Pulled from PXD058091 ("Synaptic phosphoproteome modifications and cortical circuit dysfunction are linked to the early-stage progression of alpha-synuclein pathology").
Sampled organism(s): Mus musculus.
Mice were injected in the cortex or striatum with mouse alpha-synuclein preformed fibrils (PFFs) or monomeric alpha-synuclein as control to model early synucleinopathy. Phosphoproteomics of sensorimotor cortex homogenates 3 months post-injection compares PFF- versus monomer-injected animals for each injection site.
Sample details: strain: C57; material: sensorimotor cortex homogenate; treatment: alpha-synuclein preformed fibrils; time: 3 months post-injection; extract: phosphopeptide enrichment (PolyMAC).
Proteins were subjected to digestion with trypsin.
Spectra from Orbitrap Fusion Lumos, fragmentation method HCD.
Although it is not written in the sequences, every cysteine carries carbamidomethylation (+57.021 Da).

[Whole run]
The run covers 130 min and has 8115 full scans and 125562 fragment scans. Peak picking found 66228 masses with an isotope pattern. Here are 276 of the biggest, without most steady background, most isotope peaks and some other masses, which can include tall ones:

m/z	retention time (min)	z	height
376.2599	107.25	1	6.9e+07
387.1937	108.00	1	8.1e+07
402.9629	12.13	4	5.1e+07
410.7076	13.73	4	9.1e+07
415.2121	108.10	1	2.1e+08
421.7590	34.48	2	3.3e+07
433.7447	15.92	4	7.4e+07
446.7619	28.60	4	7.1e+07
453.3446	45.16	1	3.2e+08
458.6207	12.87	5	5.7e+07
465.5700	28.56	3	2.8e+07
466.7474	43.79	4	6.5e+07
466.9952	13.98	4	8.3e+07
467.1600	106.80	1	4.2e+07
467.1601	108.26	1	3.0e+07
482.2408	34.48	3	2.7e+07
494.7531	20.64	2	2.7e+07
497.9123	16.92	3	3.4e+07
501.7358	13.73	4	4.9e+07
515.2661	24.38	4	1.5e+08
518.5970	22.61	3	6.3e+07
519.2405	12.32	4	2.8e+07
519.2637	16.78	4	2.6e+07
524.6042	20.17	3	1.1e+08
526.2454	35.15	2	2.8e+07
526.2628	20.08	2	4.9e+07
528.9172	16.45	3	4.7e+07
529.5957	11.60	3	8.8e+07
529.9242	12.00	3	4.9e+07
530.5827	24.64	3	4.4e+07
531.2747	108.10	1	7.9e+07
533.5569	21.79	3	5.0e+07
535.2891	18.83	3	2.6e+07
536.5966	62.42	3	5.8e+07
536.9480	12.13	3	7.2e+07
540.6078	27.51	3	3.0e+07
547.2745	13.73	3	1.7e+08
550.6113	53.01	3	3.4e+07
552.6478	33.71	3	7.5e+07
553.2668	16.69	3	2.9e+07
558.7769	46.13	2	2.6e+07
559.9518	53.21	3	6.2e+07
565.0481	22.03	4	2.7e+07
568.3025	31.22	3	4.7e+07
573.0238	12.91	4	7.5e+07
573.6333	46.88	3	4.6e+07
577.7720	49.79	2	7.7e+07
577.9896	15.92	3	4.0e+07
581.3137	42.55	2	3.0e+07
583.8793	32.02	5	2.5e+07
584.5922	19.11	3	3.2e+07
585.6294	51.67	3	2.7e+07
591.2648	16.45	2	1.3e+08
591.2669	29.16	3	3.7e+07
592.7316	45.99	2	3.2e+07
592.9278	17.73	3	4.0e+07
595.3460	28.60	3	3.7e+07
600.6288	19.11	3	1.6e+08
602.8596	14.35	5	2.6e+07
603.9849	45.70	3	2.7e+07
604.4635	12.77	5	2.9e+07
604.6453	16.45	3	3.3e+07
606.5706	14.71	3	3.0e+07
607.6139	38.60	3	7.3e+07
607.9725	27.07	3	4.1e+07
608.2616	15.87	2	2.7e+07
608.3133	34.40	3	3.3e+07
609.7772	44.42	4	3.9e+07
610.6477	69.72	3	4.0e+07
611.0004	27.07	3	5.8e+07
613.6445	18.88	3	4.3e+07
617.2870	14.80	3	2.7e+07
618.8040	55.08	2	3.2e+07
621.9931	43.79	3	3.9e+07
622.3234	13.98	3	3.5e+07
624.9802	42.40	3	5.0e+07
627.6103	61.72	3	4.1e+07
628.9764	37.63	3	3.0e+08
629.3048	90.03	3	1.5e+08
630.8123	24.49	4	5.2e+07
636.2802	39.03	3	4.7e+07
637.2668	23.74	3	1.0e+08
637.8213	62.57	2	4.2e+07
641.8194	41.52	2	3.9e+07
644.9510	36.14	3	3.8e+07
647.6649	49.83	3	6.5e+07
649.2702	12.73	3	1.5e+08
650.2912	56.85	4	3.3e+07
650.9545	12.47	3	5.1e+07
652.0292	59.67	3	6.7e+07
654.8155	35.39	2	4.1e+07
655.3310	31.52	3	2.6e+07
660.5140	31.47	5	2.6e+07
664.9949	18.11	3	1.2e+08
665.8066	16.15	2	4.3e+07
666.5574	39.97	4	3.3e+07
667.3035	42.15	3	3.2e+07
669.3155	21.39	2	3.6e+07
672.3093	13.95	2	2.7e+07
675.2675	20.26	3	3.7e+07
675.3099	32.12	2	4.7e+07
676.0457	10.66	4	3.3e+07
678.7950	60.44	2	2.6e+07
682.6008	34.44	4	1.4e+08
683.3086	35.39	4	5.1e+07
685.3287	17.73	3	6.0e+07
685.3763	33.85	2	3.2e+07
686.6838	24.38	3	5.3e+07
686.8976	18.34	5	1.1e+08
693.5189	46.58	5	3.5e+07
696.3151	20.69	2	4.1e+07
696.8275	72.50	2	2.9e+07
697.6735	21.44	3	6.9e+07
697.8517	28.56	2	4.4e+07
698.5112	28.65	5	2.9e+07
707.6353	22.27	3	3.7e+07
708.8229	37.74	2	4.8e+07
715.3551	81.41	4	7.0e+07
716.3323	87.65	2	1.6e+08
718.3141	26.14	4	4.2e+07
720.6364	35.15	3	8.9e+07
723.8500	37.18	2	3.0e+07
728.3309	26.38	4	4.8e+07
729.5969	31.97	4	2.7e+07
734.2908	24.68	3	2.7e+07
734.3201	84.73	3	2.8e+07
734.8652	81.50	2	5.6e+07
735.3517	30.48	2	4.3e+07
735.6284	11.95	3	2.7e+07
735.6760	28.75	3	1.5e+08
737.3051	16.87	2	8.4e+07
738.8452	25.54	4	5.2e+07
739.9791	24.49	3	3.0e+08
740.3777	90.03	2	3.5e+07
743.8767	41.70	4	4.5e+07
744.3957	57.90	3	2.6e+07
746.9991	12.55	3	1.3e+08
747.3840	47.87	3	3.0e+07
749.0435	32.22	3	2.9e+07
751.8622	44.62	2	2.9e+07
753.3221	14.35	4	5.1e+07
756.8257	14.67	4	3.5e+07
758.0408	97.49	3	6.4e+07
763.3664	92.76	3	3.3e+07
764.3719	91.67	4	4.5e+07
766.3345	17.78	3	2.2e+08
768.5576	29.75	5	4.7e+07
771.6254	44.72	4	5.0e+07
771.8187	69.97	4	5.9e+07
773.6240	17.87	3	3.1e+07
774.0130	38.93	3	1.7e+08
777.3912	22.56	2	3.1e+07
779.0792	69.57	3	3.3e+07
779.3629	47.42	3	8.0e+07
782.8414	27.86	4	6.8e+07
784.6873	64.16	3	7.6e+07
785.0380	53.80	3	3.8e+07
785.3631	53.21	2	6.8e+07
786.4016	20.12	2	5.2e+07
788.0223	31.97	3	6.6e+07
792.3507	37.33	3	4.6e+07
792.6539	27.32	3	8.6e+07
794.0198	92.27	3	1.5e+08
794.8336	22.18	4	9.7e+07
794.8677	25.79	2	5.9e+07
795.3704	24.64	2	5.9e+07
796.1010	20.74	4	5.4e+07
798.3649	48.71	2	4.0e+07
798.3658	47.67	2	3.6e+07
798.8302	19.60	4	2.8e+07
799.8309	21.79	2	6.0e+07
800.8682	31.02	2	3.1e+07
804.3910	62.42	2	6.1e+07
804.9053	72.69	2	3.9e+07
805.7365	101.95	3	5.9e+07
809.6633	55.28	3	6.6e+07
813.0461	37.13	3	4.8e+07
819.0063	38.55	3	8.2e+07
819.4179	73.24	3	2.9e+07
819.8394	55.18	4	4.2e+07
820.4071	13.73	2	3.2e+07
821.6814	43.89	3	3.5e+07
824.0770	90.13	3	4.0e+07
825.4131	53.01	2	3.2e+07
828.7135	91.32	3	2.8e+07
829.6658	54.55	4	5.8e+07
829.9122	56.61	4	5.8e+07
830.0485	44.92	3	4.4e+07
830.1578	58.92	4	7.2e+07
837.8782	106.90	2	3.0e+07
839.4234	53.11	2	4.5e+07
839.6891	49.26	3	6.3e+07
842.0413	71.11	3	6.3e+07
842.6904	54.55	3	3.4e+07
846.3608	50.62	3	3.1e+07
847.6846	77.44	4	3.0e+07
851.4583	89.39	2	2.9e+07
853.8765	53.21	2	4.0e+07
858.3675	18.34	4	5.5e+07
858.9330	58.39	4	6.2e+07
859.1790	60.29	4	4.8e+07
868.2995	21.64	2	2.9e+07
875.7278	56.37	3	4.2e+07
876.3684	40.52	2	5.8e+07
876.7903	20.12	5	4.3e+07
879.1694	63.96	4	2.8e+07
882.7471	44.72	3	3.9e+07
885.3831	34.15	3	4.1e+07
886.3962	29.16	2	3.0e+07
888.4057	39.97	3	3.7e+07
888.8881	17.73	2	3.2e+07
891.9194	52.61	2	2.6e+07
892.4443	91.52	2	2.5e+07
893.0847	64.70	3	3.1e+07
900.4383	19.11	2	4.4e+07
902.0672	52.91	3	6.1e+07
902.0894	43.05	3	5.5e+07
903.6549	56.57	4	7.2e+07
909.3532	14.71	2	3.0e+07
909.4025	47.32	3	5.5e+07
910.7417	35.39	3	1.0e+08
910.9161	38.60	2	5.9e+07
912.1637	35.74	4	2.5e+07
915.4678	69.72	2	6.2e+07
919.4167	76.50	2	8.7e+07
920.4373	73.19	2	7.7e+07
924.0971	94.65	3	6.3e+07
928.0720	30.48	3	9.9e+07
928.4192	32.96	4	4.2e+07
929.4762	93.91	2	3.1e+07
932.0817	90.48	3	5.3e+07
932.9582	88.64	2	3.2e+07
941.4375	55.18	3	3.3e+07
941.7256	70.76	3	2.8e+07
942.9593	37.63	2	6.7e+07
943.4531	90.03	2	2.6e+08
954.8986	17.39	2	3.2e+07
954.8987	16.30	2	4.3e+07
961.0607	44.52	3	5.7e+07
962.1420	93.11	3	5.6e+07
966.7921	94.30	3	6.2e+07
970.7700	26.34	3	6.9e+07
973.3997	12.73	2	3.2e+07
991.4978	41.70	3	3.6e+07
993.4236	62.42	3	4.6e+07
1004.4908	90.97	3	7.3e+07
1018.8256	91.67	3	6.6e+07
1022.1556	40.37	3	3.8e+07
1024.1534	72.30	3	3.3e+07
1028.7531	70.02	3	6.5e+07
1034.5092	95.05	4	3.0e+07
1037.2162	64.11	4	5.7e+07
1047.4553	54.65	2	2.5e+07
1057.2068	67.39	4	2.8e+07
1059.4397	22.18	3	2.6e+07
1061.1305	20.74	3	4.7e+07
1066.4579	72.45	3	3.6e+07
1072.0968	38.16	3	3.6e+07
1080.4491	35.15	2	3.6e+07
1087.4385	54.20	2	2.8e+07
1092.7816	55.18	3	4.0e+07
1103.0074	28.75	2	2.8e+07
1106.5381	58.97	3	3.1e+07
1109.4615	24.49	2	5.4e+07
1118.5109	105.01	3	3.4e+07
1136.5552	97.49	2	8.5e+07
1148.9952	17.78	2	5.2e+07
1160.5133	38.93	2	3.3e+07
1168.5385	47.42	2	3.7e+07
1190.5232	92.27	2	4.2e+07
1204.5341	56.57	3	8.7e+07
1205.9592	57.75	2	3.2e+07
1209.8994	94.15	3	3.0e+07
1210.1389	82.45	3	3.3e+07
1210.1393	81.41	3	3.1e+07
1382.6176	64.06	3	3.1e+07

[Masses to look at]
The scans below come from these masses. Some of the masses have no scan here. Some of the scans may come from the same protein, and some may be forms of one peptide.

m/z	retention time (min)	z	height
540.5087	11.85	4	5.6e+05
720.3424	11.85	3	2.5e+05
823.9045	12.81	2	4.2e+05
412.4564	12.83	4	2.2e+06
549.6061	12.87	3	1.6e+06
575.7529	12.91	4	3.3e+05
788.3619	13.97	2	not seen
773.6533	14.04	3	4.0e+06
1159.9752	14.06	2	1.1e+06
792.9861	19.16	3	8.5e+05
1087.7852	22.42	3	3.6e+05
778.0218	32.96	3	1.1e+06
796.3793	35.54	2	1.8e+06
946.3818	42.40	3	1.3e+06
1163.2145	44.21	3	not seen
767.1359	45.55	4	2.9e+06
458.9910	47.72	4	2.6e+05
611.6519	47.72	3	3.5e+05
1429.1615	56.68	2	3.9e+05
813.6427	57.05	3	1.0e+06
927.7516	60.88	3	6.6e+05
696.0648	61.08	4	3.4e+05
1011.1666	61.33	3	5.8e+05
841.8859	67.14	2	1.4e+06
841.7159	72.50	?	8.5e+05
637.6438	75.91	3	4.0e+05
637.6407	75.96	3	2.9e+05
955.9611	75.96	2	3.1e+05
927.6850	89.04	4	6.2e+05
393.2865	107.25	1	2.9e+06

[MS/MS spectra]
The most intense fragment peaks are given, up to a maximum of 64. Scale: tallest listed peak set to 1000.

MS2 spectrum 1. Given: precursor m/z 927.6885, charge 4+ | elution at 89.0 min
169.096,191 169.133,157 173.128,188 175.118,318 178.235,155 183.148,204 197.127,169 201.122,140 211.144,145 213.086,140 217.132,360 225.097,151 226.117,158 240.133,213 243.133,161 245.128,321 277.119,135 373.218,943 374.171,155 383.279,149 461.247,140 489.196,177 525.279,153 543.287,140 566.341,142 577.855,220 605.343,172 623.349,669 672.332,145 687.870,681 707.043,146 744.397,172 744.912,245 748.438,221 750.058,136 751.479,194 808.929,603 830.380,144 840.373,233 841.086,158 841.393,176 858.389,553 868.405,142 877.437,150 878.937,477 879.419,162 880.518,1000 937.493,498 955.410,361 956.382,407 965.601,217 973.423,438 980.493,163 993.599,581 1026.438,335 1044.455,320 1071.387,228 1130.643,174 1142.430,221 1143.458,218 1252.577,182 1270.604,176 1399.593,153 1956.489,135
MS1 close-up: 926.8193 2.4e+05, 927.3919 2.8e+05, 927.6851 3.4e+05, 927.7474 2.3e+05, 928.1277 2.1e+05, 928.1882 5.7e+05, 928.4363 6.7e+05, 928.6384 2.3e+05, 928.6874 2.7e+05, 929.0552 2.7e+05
Fragment matches: 175.118: y_1, 373.218: y_3, 956.382: y_8, 1071.387: y_9, 1142.430: y_10, 383.279: b_3, 751.479: b_7, 880.518: b_8, 993.599: b_9, 1130.643: b_10, 623.349: b_11^2+, 687.870: b_12^2+, 744.397: b_13^2+, 808.929: b_14^2+, 937.493: b_16^2+, 543.287: y_5-H3PO4, 672.332: y_6-H3PO4, 858.389: y_8-H3PO4, 973.423: y_9-H3PO4, 1044.455: y_10-H3PO4, 173.128: internal SL-CO, 201.122: internal SL, 217.132: internal PF-CO, 243.133: internal EL, 245.128: internal PF, 277.119: internal FE, 374.171: internal EPF, 489.196: internal PFED
Best candidate: LLRPSLAELHDELEKEPFEDGFAN(+0.98)GEES(+79.97)TPTR
Match confidence: 0.90
Other candidates: none in contention

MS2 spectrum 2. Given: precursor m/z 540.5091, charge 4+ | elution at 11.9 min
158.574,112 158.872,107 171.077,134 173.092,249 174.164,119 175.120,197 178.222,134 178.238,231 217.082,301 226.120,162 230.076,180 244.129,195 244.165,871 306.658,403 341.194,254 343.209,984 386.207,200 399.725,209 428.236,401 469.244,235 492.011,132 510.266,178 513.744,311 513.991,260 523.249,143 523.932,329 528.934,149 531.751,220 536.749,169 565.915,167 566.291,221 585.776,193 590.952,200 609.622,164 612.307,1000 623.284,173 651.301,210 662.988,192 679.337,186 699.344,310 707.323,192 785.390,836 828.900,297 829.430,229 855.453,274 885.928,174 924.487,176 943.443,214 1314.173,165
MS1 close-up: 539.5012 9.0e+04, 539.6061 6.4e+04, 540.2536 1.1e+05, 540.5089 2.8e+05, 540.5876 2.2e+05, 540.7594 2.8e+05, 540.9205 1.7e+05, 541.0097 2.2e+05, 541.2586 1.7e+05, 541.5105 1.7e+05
Fragment matches: 244.165: y_2, 399.725: y_7^2+, 855.453: y_8, 428.236: y_8^2+, 585.776: y_11^2+, 785.390: y_15^2+, 523.932: y_15^3+, 828.900: y_16^2+, 885.928: y_17^2+, 590.952: y_17^3+, 943.443: y_18^2+, 662.988: y_19^3+, 173.092: b_2, 226.120: internal GPA
Best candidate: ATTDNSPSSKAEDGPAKEEPK
Match confidence: 0.90
Other candidates: none in contention

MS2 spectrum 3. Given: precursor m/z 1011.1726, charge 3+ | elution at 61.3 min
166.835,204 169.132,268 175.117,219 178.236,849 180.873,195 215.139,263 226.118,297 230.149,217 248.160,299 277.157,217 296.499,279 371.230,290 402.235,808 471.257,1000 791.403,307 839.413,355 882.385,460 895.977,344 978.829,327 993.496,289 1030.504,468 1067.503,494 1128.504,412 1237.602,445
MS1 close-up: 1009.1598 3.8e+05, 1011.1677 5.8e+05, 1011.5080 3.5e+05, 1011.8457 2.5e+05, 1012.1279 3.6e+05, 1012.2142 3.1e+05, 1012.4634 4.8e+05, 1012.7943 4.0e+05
Fragment matches: 248.160: y_2, 402.235: y_4, 1128.504: y_10, 371.230: b_3, 839.413: b_15^2+, 895.977: b_16^2+, 230.149: y_2-H2O, 471.257: y_5-H3PO4, 1030.504: y_10-H3PO4
Best candidate: LKEGLDISHLQGQEELLSSQEKS(+79.97)PGTK
Match confidence: 0.90
Other candidates: none in contention

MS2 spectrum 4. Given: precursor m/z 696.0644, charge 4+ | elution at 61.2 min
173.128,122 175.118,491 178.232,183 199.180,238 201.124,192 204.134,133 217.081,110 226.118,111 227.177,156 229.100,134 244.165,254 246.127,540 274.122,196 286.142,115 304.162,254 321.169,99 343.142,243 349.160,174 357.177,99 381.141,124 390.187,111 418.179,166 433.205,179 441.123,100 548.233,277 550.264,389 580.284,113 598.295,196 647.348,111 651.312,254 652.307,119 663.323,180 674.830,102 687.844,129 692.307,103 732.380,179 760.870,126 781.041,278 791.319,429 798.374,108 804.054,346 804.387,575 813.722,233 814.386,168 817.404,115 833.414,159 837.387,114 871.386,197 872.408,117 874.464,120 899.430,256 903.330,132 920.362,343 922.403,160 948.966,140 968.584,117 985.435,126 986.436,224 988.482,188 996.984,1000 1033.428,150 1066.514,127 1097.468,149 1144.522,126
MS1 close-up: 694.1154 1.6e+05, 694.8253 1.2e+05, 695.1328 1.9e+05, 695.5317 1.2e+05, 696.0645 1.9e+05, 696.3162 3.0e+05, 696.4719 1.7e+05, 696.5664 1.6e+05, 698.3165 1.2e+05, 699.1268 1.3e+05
Fragment matches: 175.118: y_1, 304.162: y_2, 433.205: y_3, 548.233: y_4, 791.319: y_6, 920.362: y_7, 1033.428: y_8, 817.404: y_13^2+, 996.984: y_16^2+, 781.041: y_20^3+, 274.122: b_2, 441.123: b_3, 903.330: y_7-NH3, 988.482: y_16-NH3^2+, 343.142: b_3-H3PO4, 692.307: b_12-H2O^2+, 687.844: b_13-H3PO4^2+, 246.127: a_2, 349.160: internal PGGH, 357.177: internal LEN
Best candidate: CLS(+79.97)PGGHPVYRPAYLLENEDEER
Match confidence: 0.99
Other candidates: none in contention

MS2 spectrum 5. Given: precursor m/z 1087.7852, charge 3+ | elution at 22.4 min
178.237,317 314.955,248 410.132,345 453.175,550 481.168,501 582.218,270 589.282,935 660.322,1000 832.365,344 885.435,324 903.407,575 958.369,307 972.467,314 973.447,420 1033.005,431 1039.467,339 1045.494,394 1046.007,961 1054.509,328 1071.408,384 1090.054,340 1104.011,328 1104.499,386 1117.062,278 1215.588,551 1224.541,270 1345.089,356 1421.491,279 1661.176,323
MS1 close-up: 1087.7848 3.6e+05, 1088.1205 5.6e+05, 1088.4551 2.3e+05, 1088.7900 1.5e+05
Fragment matches: 589.282: y_5, 660.322: y_6, 832.365: y_8, 903.407: y_9, 1215.588: y_12, 885.435: y_17^2+, 1054.509: y_21-H3PO4^2+, 958.369: b_11-H3PO4
Best candidate: EGDGS(+79.97)ATTDAAPATS(+79.97)PKAEEPSKAGDAPSEEK
Match confidence: 0.30
Other candidates: EGDGSAT(+79.97)TDAAPATS(+79.97)PKAEEPSKAGDAPSEEK 0.10; EGDGSATT(+79.97)DAAPATS(+79.97)PKAEEPSKAGDAPSEEK 0.10; EGDGS(+79.97)ATTDAAPAT(+79.97)SPKAEEPSKAGDAPSEEK 0.05

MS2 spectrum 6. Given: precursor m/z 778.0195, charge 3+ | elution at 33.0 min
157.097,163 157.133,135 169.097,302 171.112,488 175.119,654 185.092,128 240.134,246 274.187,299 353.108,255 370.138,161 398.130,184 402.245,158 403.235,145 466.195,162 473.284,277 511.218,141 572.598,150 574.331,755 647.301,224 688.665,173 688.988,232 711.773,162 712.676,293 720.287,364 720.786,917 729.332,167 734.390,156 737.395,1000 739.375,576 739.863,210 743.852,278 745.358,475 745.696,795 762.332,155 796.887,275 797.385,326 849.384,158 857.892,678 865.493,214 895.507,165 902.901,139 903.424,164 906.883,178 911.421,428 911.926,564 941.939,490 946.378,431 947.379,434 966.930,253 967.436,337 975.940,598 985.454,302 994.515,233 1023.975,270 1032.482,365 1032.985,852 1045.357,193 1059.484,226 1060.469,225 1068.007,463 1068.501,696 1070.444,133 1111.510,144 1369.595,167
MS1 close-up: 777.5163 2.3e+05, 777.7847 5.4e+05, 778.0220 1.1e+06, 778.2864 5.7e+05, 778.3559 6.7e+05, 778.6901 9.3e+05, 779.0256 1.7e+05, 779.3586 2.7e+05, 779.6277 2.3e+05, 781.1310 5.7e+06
Fragment matches: 175.119: y_1, 402.245: y_3, 473.284: y_4, 574.331: y_5, 737.395: y_6, 865.493: y_7, 171.112: b_2, 739.375: y_12-H3PO4^2+, 796.887: y_13-H3PO4^2+, 911.421: y_15-H3PO4^2+, 975.940: y_16-H3PO4^2+, 1032.482: y_17-H3PO4^2+, 1068.007: y_18-H3PO4^2+, 1111.510: b_10-H3PO4, 1369.595: b_12-H3PO4, 745.358: parent-H3PO4^3+, 745.696: parent-H3PO4^3+ iso1, 797.385: y_13-H3PO4^2+ iso1, 911.926: y_15-H3PO4^2+ iso1, 1032.985: y_17-H3PO4^2+ iso1, 1068.501: y_18-H3PO4^2+ iso1
Best candidate: VALENDDRS(+79.97)EEEKYTAVQR
Match confidence: 0.98
Other candidates: none in contention

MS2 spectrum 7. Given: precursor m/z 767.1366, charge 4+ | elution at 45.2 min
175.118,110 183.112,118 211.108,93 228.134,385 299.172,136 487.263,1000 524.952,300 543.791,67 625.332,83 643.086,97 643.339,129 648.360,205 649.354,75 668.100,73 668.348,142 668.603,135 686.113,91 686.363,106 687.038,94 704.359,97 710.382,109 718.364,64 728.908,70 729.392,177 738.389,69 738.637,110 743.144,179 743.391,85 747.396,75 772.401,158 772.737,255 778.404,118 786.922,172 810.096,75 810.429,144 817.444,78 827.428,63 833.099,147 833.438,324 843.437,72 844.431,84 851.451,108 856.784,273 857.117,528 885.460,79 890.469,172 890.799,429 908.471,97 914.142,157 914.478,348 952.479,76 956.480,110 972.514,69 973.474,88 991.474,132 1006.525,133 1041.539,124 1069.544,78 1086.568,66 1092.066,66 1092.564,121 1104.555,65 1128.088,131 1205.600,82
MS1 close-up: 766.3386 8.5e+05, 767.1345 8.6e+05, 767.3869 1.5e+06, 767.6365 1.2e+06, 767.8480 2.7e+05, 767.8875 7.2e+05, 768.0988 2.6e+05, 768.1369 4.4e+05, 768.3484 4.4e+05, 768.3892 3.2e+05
Fragment matches: 175.118: y_1, 487.263: y_5, 738.389: y_14^2+, 786.922: y_15^2+, 524.952: y_15^3+, 851.451: y_16^2+, 648.360: y_18^3+, 729.392: y_20^3+, 772.401: y_21^3+, 810.096: y_22^3+, 228.134: b_2, 299.172: b_3, 1205.600: y_12-NH3, 778.404: y_15-NH3^2+, 211.108: b_2-NH3, 772.737: y_21^3+ iso1, 810.429: y_22^3+ iso1
Best candidate: LNATAS(+79.97)LEQDKIEPPRAPRPQADPSAGR
Match confidence: 0.60
Other candidates: LNAT(+79.97)ASLEQDKIEPPRAPRPQADPSAGR 0.30

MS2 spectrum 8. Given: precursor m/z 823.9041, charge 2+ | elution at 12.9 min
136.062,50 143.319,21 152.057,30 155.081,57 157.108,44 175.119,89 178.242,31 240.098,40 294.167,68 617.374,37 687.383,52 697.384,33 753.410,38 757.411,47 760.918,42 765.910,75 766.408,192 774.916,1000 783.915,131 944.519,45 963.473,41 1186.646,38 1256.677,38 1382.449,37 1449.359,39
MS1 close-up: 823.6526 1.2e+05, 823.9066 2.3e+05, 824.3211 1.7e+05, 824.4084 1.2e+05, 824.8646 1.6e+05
Fragment matches: 175.119: y_1, 687.383: y_6, 944.519: y_8, 1186.646: y_10, 294.167: b_2, 157.108: y_1-H2O, 774.916: parent-H3PO4^2+
Best candidate: RHS(+79.97)IEKETPTNVR
Match confidence: 0.90
Other candidates: none in contention

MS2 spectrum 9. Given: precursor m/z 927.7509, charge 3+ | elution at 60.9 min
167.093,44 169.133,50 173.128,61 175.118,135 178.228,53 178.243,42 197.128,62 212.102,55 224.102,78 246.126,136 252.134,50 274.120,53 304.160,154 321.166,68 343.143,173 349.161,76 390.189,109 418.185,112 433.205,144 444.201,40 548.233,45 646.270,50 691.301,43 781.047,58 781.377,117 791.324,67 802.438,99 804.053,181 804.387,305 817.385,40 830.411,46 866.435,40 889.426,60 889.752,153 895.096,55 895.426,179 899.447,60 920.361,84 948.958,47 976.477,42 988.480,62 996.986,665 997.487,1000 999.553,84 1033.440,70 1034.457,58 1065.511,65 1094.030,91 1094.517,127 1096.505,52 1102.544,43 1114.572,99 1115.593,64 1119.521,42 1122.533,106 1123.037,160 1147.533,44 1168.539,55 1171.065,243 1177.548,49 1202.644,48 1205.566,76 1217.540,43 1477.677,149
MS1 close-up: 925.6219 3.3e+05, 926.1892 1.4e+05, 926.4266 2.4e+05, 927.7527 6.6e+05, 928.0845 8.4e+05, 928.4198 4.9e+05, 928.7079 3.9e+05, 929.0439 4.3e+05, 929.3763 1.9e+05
Same neutral mass as scan 4, in a different charge state and at about the same time. Shared peaks include that scan's y_3, y_4, y_6, y_7, y_8, y_13^2+, y_16^2+ and y_20^3+.
Fragment matches: 175.118: y_1, 304.160: y_2, 433.205: y_3, 548.233: y_4, 791.324: y_6, 920.361: y_7, 1033.440: y_8, 1477.677: y_12, 817.385: y_13^2+, 996.986: y_16^2+, 1065.511: y_17^2+, 1094.030: y_18^2+, 1122.533: y_19^2+, 1171.065: y_20^2+, 781.047: y_20^3+, 274.120: b_2, 988.480: y_16-NH3^2+, 1205.566: y_21-H3PO4^2+, 343.143: b_3-H3PO4, 691.301: b_7-H3PO4, 246.126: a_2, 895.096: parent-H3PO4^3+, 212.102: internal PGG, 349.161: internal PGGH, 781.377: y_20^3+ iso1, 997.487: y_16^2+ iso1, 1123.037: y_19^2+ iso1
Best candidate: CLS(+79.97)PGGHPVYRPAYLLENEDEER
Match confidence: 0.99
Other candidates: none in contention

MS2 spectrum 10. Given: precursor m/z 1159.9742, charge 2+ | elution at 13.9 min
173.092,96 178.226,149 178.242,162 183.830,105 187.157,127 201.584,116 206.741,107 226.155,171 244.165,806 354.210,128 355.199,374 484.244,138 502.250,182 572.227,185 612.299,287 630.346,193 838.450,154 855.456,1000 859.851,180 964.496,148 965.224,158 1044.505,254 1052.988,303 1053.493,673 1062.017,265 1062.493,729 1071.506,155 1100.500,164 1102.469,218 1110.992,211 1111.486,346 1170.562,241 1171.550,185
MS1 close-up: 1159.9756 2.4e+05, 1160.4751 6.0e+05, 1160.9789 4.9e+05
Fragment matches: 244.165: y_2, 502.250: y_4, 630.346: y_5, 855.456: y_8, 1170.562: y_11, 173.092: b_2, 226.155: y_2-H2O, 355.199: y_3-H2O, 484.244: y_4-H2O, 572.227: b_6-H3PO4, 1110.992: parent-H3PO4^2+, 1111.486: parent-H3PO4^2+ iso1
Best candidate: ATTDNS(+79.97)PSS(+79.97)KAEDGPAKEEPK
Match confidence: 0.30
Other candidates: ATTDNS(+79.97)PS(+79.97)SKAEDGPAKEEPK 0.25; ATT(+79.97)DNSPS(+79.97)SKAEDGPAKEEPK 0.15; ATTDNSPS(+79.97)S(+79.97)KAEDGPAKEEPK 0.10

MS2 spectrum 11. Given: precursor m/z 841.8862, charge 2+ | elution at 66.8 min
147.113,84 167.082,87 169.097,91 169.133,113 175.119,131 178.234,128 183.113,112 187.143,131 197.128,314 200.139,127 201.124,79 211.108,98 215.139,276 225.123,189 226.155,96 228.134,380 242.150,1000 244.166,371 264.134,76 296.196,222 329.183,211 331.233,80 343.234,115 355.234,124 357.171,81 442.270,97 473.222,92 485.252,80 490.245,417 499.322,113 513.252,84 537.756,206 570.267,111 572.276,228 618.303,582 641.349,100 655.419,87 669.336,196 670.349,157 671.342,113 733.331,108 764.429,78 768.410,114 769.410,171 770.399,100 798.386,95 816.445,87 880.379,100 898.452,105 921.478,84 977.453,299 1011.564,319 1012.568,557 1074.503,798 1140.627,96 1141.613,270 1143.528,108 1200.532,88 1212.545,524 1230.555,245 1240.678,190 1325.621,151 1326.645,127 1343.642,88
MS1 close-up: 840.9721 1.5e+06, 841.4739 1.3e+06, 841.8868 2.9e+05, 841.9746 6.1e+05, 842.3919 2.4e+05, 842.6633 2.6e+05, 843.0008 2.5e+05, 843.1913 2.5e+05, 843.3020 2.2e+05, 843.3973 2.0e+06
Fragment matches: 175.119: y_1, 490.245: y_4, 618.303: y_5, 733.331: y_6, 977.453: y_8, 1074.503: y_9, 537.756: y_9^2+, 242.150: b_2, 355.234: b_3, 442.270: b_4, 473.222: y_4-NH3, 1143.528: y_10-H3PO4, 1230.555: y_11-H3PO4, 1343.642: y_12-H3PO4, 225.123: b_2-NH3, 329.183: internal QIS
Best candidate: LQISS(+79.97)PPFDQPMSR
Match confidence: 0.98
Other candidates: none in contention

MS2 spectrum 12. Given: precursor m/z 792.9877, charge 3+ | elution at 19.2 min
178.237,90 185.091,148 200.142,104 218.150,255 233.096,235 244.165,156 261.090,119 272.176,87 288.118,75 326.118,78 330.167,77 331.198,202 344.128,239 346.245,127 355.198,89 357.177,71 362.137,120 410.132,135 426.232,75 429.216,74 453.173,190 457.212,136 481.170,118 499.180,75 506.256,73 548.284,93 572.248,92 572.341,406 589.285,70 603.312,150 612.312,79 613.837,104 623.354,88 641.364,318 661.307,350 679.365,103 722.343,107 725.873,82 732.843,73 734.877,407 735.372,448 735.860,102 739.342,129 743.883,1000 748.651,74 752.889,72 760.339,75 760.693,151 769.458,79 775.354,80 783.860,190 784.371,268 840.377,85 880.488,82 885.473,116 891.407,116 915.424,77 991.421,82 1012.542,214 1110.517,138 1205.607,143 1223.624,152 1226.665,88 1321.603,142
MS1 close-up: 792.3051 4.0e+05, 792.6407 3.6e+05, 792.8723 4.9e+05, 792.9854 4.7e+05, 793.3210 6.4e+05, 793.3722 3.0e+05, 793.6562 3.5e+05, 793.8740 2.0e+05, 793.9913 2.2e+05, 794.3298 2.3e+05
Fragment matches: 331.198: y_3, 589.285: y_5, 885.473: y_8, 1321.603: y_12, 661.307: y_12^2+, 840.377: y_16^2+, 572.248: y_5-NH3, 1223.624: y_12-H3PO4, 612.312: y_12-H3PO4^2+, 499.180: b_6-H3PO4, 760.339: parent-H3PO4^3+
Best candidate: EGDGS(+79.97)ATTDAAPATS(+79.97)PKAEEPSK
Match confidence: 0.60
Other candidates: EGDGSAT(+79.97)TDAAPATS(+79.97)PKAEEPSK 0.10; EGDGS(+79.97)ATTDAAPAT(+79.97)SPKAEEPSK 0.10

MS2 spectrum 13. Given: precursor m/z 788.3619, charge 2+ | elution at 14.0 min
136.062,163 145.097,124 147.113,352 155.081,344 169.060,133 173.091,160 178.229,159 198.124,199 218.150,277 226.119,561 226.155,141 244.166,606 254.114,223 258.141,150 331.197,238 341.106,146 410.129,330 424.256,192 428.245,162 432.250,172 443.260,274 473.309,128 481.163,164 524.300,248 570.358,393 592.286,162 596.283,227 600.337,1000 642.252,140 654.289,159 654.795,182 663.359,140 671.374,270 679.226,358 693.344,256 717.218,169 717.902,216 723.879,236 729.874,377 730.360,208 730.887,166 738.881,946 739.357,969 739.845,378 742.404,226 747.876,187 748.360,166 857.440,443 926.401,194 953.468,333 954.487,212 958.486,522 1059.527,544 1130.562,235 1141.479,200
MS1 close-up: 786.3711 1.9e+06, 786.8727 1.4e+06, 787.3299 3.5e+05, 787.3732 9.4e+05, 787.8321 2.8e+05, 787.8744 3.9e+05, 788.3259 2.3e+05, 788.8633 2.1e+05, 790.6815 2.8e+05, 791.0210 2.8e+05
Fragment matches: 147.113: y_1, 244.166: y_2, 331.197: y_3, 432.250: y_4, 600.337: y_6, 671.374: y_7, 742.404: y_8, 857.440: y_9, 958.486: y_10, 1059.527: y_11, 1130.562: y_12, 226.155: y_2-H2O, 169.060: b_2-H2O, 341.106: b_4-H2O
Best candidate: EGDGSATTDAAPATSPK
Match confidence: 0.99
Other candidates: none in contention

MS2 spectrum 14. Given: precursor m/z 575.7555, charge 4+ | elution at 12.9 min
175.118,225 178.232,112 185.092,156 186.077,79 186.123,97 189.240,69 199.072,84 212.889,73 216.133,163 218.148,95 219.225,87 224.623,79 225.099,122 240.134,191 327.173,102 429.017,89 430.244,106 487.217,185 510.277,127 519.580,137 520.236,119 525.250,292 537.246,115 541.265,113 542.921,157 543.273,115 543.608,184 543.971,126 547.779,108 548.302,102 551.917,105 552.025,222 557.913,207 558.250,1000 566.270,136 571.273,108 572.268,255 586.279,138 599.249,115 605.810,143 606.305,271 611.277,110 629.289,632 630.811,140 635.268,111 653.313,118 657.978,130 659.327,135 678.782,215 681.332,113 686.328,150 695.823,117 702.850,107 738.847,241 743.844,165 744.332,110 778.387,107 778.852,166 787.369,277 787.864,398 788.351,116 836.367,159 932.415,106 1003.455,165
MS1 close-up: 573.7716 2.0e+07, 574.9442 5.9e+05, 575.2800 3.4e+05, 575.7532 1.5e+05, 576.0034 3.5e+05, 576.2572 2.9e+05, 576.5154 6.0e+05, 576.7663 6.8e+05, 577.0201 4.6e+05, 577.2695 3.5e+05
Fragment matches: 218.148: y_2, 606.305: y_6, 836.367: y_16^2+, 557.913: y_16^3+, 186.123: b_2, 487.217: b_5, 558.250: b_6, 629.289: b_7, 599.249: b_18^3+, 932.415: y_10-H3PO4, 1003.455: y_11-H3PO4, 630.811: y_13-H3PO4^2+, 738.847: y_15-H3PO4^2+, 787.369: y_16-H3PO4^2+, 611.277: b_7-H2O, 240.134: internal AAP, 571.273: internal PSEEK, 787.864: y_16-H3PO4^2+ iso1
Best candidate: KGEGDAAPSEEKAGS(+79.97)AETESAAK
Match confidence: 0.75
Other candidates: KGEGDAAPSEEKAGSAETES(+79.97)AAK 0.10; KGEGDAAPSEEKAGSAET(+79.97)ESAAK 0.10; KGEGDAAPS(+79.97)EEKAGSAETESAAK 0.05

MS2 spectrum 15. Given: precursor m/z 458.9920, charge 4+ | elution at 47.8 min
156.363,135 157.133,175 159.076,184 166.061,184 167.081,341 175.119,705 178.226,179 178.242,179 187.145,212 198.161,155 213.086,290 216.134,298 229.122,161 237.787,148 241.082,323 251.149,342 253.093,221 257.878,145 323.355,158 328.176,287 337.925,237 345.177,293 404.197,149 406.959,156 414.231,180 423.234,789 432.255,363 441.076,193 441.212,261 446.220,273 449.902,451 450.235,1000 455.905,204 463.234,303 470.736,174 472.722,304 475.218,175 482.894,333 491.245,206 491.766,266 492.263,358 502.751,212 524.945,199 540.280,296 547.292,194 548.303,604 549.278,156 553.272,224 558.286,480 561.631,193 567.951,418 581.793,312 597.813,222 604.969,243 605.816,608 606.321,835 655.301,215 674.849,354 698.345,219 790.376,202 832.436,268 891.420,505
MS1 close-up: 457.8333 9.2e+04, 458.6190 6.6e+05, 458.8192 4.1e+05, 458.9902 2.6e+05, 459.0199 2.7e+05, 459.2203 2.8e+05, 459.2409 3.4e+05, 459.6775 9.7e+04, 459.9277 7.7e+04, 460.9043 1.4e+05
Fragment matches: 404.197: y_3, 790.376: y_6, 891.420: y_7, 446.220: y_7^2+, 502.751: y_8^2+, 581.793: y_10^2+, 229.122: b_5^2+, 558.286: b_6, 540.280: b_6-H2O
Best candidate: VKGDGTISAITEKETHF
Match confidence: 0.90
Other candidates: none in contention

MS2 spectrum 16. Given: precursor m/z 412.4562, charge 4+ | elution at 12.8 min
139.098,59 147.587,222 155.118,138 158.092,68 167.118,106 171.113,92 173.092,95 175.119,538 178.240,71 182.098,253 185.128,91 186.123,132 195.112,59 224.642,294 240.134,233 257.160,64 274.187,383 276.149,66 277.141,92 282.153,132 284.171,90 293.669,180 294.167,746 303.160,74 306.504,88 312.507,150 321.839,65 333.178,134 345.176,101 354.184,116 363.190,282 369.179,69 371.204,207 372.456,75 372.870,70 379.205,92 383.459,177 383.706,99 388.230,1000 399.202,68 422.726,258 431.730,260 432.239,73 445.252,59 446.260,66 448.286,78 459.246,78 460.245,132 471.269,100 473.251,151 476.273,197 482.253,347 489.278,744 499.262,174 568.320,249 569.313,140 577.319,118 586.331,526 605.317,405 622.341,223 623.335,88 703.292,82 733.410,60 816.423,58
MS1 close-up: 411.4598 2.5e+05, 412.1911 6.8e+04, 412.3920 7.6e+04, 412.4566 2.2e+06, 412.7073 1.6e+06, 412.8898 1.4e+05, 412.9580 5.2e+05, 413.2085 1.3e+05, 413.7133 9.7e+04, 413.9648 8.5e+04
Fragment matches: 175.119: y_1, 274.187: y_2, 388.230: y_3, 489.278: y_4, 586.331: y_5, 293.669: y_5^2+, 816.423: y_7, 294.167: b_2, 147.587: b_2^2+, 703.292: b_5, 158.092: y_1-NH3, 257.160: y_2-NH3, 371.204: y_3-NH3, 471.269: y_4-H2O, 568.320: y_5-H2O, 277.141: b_2-NH3, 363.190: b_3-H3PO4, 182.098: b_3-H3PO4^2+, 476.273: b_4-H3PO4, 605.317: b_5-H3PO4, 303.160: b_5-H3PO4^2+, 733.410: b_6-H3PO4, 431.730: b_7-H3PO4^2+, 482.253: b_8-H3PO4^2+
Best candidate: RHS(+79.97)IEKETPTNVR
Match confidence: 0.99
Other candidates: none in contention

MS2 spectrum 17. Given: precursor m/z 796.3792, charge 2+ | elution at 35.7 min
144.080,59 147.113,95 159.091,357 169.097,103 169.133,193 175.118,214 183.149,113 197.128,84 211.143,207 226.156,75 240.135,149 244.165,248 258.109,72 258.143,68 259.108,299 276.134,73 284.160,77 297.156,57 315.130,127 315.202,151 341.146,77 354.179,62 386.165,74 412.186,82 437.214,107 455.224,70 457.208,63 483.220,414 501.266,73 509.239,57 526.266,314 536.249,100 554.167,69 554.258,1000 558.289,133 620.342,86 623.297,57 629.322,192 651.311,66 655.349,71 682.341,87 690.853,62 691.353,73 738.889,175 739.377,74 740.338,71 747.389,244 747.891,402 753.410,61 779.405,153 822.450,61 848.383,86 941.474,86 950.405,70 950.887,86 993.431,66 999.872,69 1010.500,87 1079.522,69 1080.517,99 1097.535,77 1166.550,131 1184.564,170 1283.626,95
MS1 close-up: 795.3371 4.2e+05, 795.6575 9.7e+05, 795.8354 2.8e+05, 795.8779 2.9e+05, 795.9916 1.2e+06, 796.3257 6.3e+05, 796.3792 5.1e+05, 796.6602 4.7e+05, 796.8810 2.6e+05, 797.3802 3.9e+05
Fragment matches: 175.118: y_1, 526.266: y_4, 753.410: y_6, 941.474: y_8, 211.143: b_2, 509.239: y_4-NH3, 1010.500: y_9-H3PO4, 1097.535: y_10-H3PO4, 1184.564: y_11-H3PO4, 1283.626: y_12-H3PO4, 690.853: y_13-H3PO4^2+, 183.149: a_2, 747.389: parent-H3PO4^2+, 284.160: internal PVS, 691.353: y_13-H3PO4^2+ iso1, 747.891: parent-H3PO4^2+ iso1
Best candidate: LPVSSS(+79.97)TSNLHVDR
Match confidence: 0.70
Other candidates: LPVSS(+79.97)STSNLHVDR 0.15

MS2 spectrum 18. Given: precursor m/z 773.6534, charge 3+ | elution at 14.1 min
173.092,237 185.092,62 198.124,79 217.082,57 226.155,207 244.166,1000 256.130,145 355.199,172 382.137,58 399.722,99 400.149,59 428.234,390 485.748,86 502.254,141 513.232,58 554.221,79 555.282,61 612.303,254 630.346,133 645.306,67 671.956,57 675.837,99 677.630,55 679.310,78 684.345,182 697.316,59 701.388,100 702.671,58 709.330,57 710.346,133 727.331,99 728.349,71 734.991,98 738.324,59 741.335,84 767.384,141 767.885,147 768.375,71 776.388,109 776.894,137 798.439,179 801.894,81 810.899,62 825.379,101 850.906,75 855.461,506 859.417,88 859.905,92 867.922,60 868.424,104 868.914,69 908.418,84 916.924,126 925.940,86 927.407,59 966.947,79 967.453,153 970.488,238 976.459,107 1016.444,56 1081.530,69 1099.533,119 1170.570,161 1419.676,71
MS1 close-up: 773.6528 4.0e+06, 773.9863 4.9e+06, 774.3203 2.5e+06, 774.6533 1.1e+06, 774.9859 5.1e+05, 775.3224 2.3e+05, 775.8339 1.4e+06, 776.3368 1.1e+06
Relative to scan 2, this peptide measures about 159.93 Da heavier. The peaks in common include that scan's b_2, y_2, y_7^2+, y_8 and y_8^2+.
Fragment matches: 244.166: y_2, 502.254: y_4, 630.346: y_5, 701.388: y_6, 798.439: y_7, 399.722: y_7^2+, 855.461: y_8, 428.234: y_8^2+, 970.488: y_9, 485.748: y_9^2+, 1099.533: y_10, 1170.570: y_11, 825.379: y_15^2+, 173.092: b_2, 226.155: y_2-H2O, 355.199: y_3-H2O, 1081.530: y_10-H2O, 776.388: y_15-H3PO4^2+, 256.130: b_3-H2O, 185.092: internal PS, 217.082: internal TD, 555.282: internal PAKEE, 776.894: y_15-H3PO4^2+ iso1
Best candidate: ATTDNS(+79.97)PSS(+79.97)KAEDGPAKEEPK
Match confidence: 0.85
Other candidates: ATTDNS(+79.97)PS(+79.97)SKAEDGPAKEEPK 0.10

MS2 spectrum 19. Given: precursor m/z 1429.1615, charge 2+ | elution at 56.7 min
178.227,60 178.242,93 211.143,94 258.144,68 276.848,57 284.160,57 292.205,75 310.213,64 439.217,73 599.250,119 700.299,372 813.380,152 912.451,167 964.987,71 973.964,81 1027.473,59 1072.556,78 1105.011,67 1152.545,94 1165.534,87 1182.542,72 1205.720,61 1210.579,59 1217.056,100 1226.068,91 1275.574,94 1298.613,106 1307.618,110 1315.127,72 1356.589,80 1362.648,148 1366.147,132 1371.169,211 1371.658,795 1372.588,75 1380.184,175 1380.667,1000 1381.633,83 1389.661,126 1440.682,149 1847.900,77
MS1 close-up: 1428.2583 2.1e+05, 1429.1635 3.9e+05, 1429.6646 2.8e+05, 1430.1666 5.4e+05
Fragment matches: 439.217: y_3, 599.250: y_4, 700.299: y_5, 813.380: y_6, 912.451: y_7, 1027.473: y_8, 1440.682: y_11, 211.143: b_2, 310.213: b_3, 258.144: y_2-H2O, 1182.542: y_20-NH3^2+, 292.205: b_3-H2O, 1847.900: b_17-H3PO4, 973.964: b_18-H3PO4^2+, 1380.184: parent-H3PO4^2+
Best candidate: LPVS(+79.97)SSTSNLHVDREQDVITCYEK
Match confidence: 0.25
Other candidates: LPVSSSTS(+79.97)NLHVDREQDVITCYEK 0.20; LPVSSS(+79.97)TSNLHVDREQDVITCYEK 0.15; LPVSS(+79.97)STSNLHVDREQDVITCYEK 0.15

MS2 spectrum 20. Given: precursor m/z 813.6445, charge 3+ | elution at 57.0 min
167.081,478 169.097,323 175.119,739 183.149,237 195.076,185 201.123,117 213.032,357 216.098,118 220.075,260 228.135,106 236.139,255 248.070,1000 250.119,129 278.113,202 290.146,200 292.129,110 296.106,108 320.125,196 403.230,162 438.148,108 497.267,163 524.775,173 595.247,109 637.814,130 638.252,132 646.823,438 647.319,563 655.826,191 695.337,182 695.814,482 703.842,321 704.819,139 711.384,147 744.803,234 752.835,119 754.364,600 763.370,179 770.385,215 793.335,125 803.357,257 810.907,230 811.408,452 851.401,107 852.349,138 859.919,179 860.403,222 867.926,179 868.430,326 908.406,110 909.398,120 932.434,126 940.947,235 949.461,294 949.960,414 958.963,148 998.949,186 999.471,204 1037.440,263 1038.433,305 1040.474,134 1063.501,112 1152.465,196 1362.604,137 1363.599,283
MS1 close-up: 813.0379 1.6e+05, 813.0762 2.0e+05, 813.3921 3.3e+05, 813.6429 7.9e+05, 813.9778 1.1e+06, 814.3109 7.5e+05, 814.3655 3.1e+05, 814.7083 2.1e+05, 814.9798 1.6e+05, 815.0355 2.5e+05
Fragment matches: 175.119: y_1, 290.146: y_2, 403.230: y_3, 248.070: b_2, 638.252: b_5, 1037.440: b_9, 1152.465: b_10, 595.247: y_10-H3PO4^2+, 744.803: y_13-H3PO4^2+, 852.349: y_15-H3PO4^2+, 220.075: a_2, 438.148: internal CYN
Best candidate: SCYNLTNPSDS(+79.97)GRGS(+79.97)S(+79.97)LLDR
Match confidence: 0.40
Other candidates: SCYNLT(+79.97)NPS(+79.97)DSGRGS(+79.97)SLLDR 0.05; SCYNLT(+79.97)NPS(+79.97)DSGRGSS(+79.97)LLDR 0.05; SCYNLTNPS(+79.97)DSGRGS(+79.97)S(+79.97)LLDR 0.05

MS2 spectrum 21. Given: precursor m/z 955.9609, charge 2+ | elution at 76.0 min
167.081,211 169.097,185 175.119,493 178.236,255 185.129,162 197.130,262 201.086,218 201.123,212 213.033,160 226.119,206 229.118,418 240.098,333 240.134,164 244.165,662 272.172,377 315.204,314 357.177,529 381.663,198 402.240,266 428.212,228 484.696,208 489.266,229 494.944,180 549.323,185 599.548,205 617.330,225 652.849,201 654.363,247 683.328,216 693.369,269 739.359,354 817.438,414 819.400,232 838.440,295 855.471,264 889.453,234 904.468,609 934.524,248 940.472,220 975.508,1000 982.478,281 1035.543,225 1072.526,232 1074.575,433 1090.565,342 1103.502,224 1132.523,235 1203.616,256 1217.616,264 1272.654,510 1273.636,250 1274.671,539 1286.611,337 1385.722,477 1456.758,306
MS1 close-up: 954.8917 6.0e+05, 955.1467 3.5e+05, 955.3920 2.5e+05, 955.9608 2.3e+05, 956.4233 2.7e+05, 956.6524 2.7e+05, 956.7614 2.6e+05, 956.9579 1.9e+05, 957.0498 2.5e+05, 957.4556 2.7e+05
Fragment matches: 244.165: y_2, 315.204: y_3, 489.266: y_5, 617.330: y_6, 817.438: y_8, 904.468: y_9, 975.508: y_10, 1074.575: y_11, 1203.616: y_12, 229.118: b_2, 357.177: b_3, 428.212: b_4, 1272.654: y_13-H3PO4, 1385.722: y_14-H3PO4, 693.369: y_14-H3PO4^2+, 1456.758: y_15-H3PO4, 739.359: b_7-H3PO4, 838.440: b_8-H3PO4, 201.123: a_2, 169.097: internal AP, 185.129: internal AL
Best candidate: VEQALS(+79.97)EVASSLQSSAPK
Match confidence: 0.99
Other candidates: none in contention

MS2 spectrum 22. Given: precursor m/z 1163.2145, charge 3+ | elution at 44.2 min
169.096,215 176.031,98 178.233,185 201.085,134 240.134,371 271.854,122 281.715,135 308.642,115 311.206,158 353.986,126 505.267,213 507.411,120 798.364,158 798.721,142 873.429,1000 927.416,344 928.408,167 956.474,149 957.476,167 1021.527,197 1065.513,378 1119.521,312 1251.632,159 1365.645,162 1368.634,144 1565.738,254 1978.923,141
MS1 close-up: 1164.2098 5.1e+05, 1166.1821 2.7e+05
Fragment matches: 505.267: y_5, 873.429: y_9, 201.085: b_2, 798.364: b_8, 927.416: b_9, 1565.738: b_15, 956.474: y_10-H3PO4, 240.134: internal PAA, 957.476: y_10-H3PO4 iso1
Best candidate: AEDGPAKEEPKQADVPAAVTDAAATT(+79.97)PAAEDAATK
Match confidence: 0.55
Other candidates: none in contention

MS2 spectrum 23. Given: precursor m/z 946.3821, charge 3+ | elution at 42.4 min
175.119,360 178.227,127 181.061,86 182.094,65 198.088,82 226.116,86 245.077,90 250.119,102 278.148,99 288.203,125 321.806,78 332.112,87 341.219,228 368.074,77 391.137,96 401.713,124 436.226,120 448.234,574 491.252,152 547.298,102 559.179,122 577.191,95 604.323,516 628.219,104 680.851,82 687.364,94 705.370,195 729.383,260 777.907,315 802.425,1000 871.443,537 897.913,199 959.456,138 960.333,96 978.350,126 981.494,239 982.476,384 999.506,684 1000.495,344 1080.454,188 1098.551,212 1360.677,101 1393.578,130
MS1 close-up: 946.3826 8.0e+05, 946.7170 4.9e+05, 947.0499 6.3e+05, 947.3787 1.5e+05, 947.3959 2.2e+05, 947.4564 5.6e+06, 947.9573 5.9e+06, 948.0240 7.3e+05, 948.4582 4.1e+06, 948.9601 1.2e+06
Fragment matches: 175.119: y_1, 288.203: y_2, 448.234: y_3, 547.298: y_4, 604.323: y_5, 705.370: y_6, 802.425: y_7, 401.713: y_7^2+, 577.191: b_6, 978.350: b_10, 687.364: y_6-H2O, 871.443: y_8-H3PO4, 436.226: y_8-H3PO4^2+, 999.506: y_9-H3PO4, 1080.454: y_9-NH3, 559.179: b_6-H2O, 960.333: b_10-H2O, 245.077: internal DE
Best candidate: MGSDGESDQASGTSSDEVQS(+79.97)PTGVCLR
Match confidence: 0.90
Other candidates: none in contention

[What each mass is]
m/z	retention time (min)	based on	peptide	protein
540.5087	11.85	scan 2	ATTDNSPSSKAEDGPAKEEPK	Gap43
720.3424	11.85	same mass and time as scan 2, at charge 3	ATTDNSPSSKAEDGPAKEEPK	Gap43
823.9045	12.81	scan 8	RHS(+79.97)IEKETPTNVR	Spire1
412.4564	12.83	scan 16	RHS(+79.97)IEKETPTNVR	Spire1
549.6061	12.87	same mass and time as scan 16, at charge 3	RHS(+79.97)IEKETPTNVR	Spire1
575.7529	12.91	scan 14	KGEGDAAPSEEKAGS(+79.97)AETESAAK (site uncertain)	Gap43
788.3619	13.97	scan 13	EGDGSATTDAAPATSPK	Gap43
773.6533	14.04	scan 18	ATTDNS(+79.97)PSS(+79.97)KAEDGPAKEEPK (site uncertain)	Gap43
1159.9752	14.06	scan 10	ATTDNS(+79.97)PSS(+79.97)KAEDGPAKEEPK (only a guess)	Gap43, if the peptide is right
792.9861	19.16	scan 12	EGDGS(+79.97)ATTDAAPATS(+79.97)PKAEEPSK (site uncertain)	Gap43
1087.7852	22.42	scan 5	EGDGS(+79.97)ATTDAAPATS(+79.97)PKAEEPSKAGDAPSEEK (only a guess)	Gap43, if the peptide is right
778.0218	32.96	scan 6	VALENDDRS(+79.97)EEEKYTAVQR	Atxn2
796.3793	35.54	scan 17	LPVSSS(+79.97)TSNLHVDR (site uncertain)	Ttc7b
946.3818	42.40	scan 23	MGSDGESDQASGTSSDEVQS(+79.97)PTGVCLR	Cdk17
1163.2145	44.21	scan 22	AEDGPAKEEPKQADVPAAVTDAAATT(+79.97)PAAEDAATK (uncertain)	Gap43, if the peptide is right
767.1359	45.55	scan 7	LNATAS(+79.97)LEQDKIEPPRAPRPQADPSAGR (site uncertain)	Wfs1
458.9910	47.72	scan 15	VKGDGTISAITEKETHF	Slc6a11
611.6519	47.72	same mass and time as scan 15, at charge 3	VKGDGTISAITEKETHF	Slc6a11
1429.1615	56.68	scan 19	LPVS(+79.97)SSTSNLHVDREQDVITCYEK (only a guess)	Ttc7b, if the peptide is right
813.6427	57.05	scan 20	SCYNLTNPSDS(+79.97)GRGS(+79.97)S(+79.97)LLDR (only a guess)	Ttc7b, if the peptide is right
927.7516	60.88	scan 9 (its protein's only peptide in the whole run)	CLS(+79.97)PGGHPVYRPAYLLENEDEER	Flad1 (rests on one peptide)
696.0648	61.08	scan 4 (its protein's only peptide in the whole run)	CLS(+79.97)PGGHPVYRPAYLLENEDEER	Flad1 (rests on one peptide)
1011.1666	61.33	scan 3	LKEGLDISHLQGQEELLSSQEKS(+79.97)PGTK	Slc12a2
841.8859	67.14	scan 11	LQISS(+79.97)PPFDQPMSR	Cdk17
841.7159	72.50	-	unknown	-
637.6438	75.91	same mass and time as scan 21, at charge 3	VEQALS(+79.97)EVASSLQSSAPK	Ttc7b
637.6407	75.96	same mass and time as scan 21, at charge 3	VEQALS(+79.97)EVASSLQSSAPK	Ttc7b
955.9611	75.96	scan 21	VEQALS(+79.97)EVASSLQSSAPK	Ttc7b
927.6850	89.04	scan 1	LLRPSLAELHDELEKEPFEDGFAN(+0.98)GEES(+79.97)TPTR	Slc12a2
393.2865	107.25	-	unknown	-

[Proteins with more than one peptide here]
- Scans 1 and 3: 2 peptides of Solute carrier family 12 member 2 (Slc12a2, P55012). These scans cover residues 231-262 and 915-941 of its 1205 residues.
- Scans 2, 12, 13, 14 and 18: 4 peptides of Neuromodulin (Gap43, P06837). These scans cover residues 82-104 and 114-157 of its 227 residues. Scans 5, 10 and 22 may belong here too.
- Scans 11 and 23: 2 peptides of Cyclin-dependent kinase 17 (Cdk17, Q8K0D0). These scans cover residues 103-129 and 161-174 of its 523 residues.
- Scans 17 and 21: 2 peptides of Tetratricopeptide repeat protein 7B (Ttc7b, E9Q6P5). These scans cover residues 155-168 and 668-685 of its 843 residues. Scans 19 and 20 may belong here too.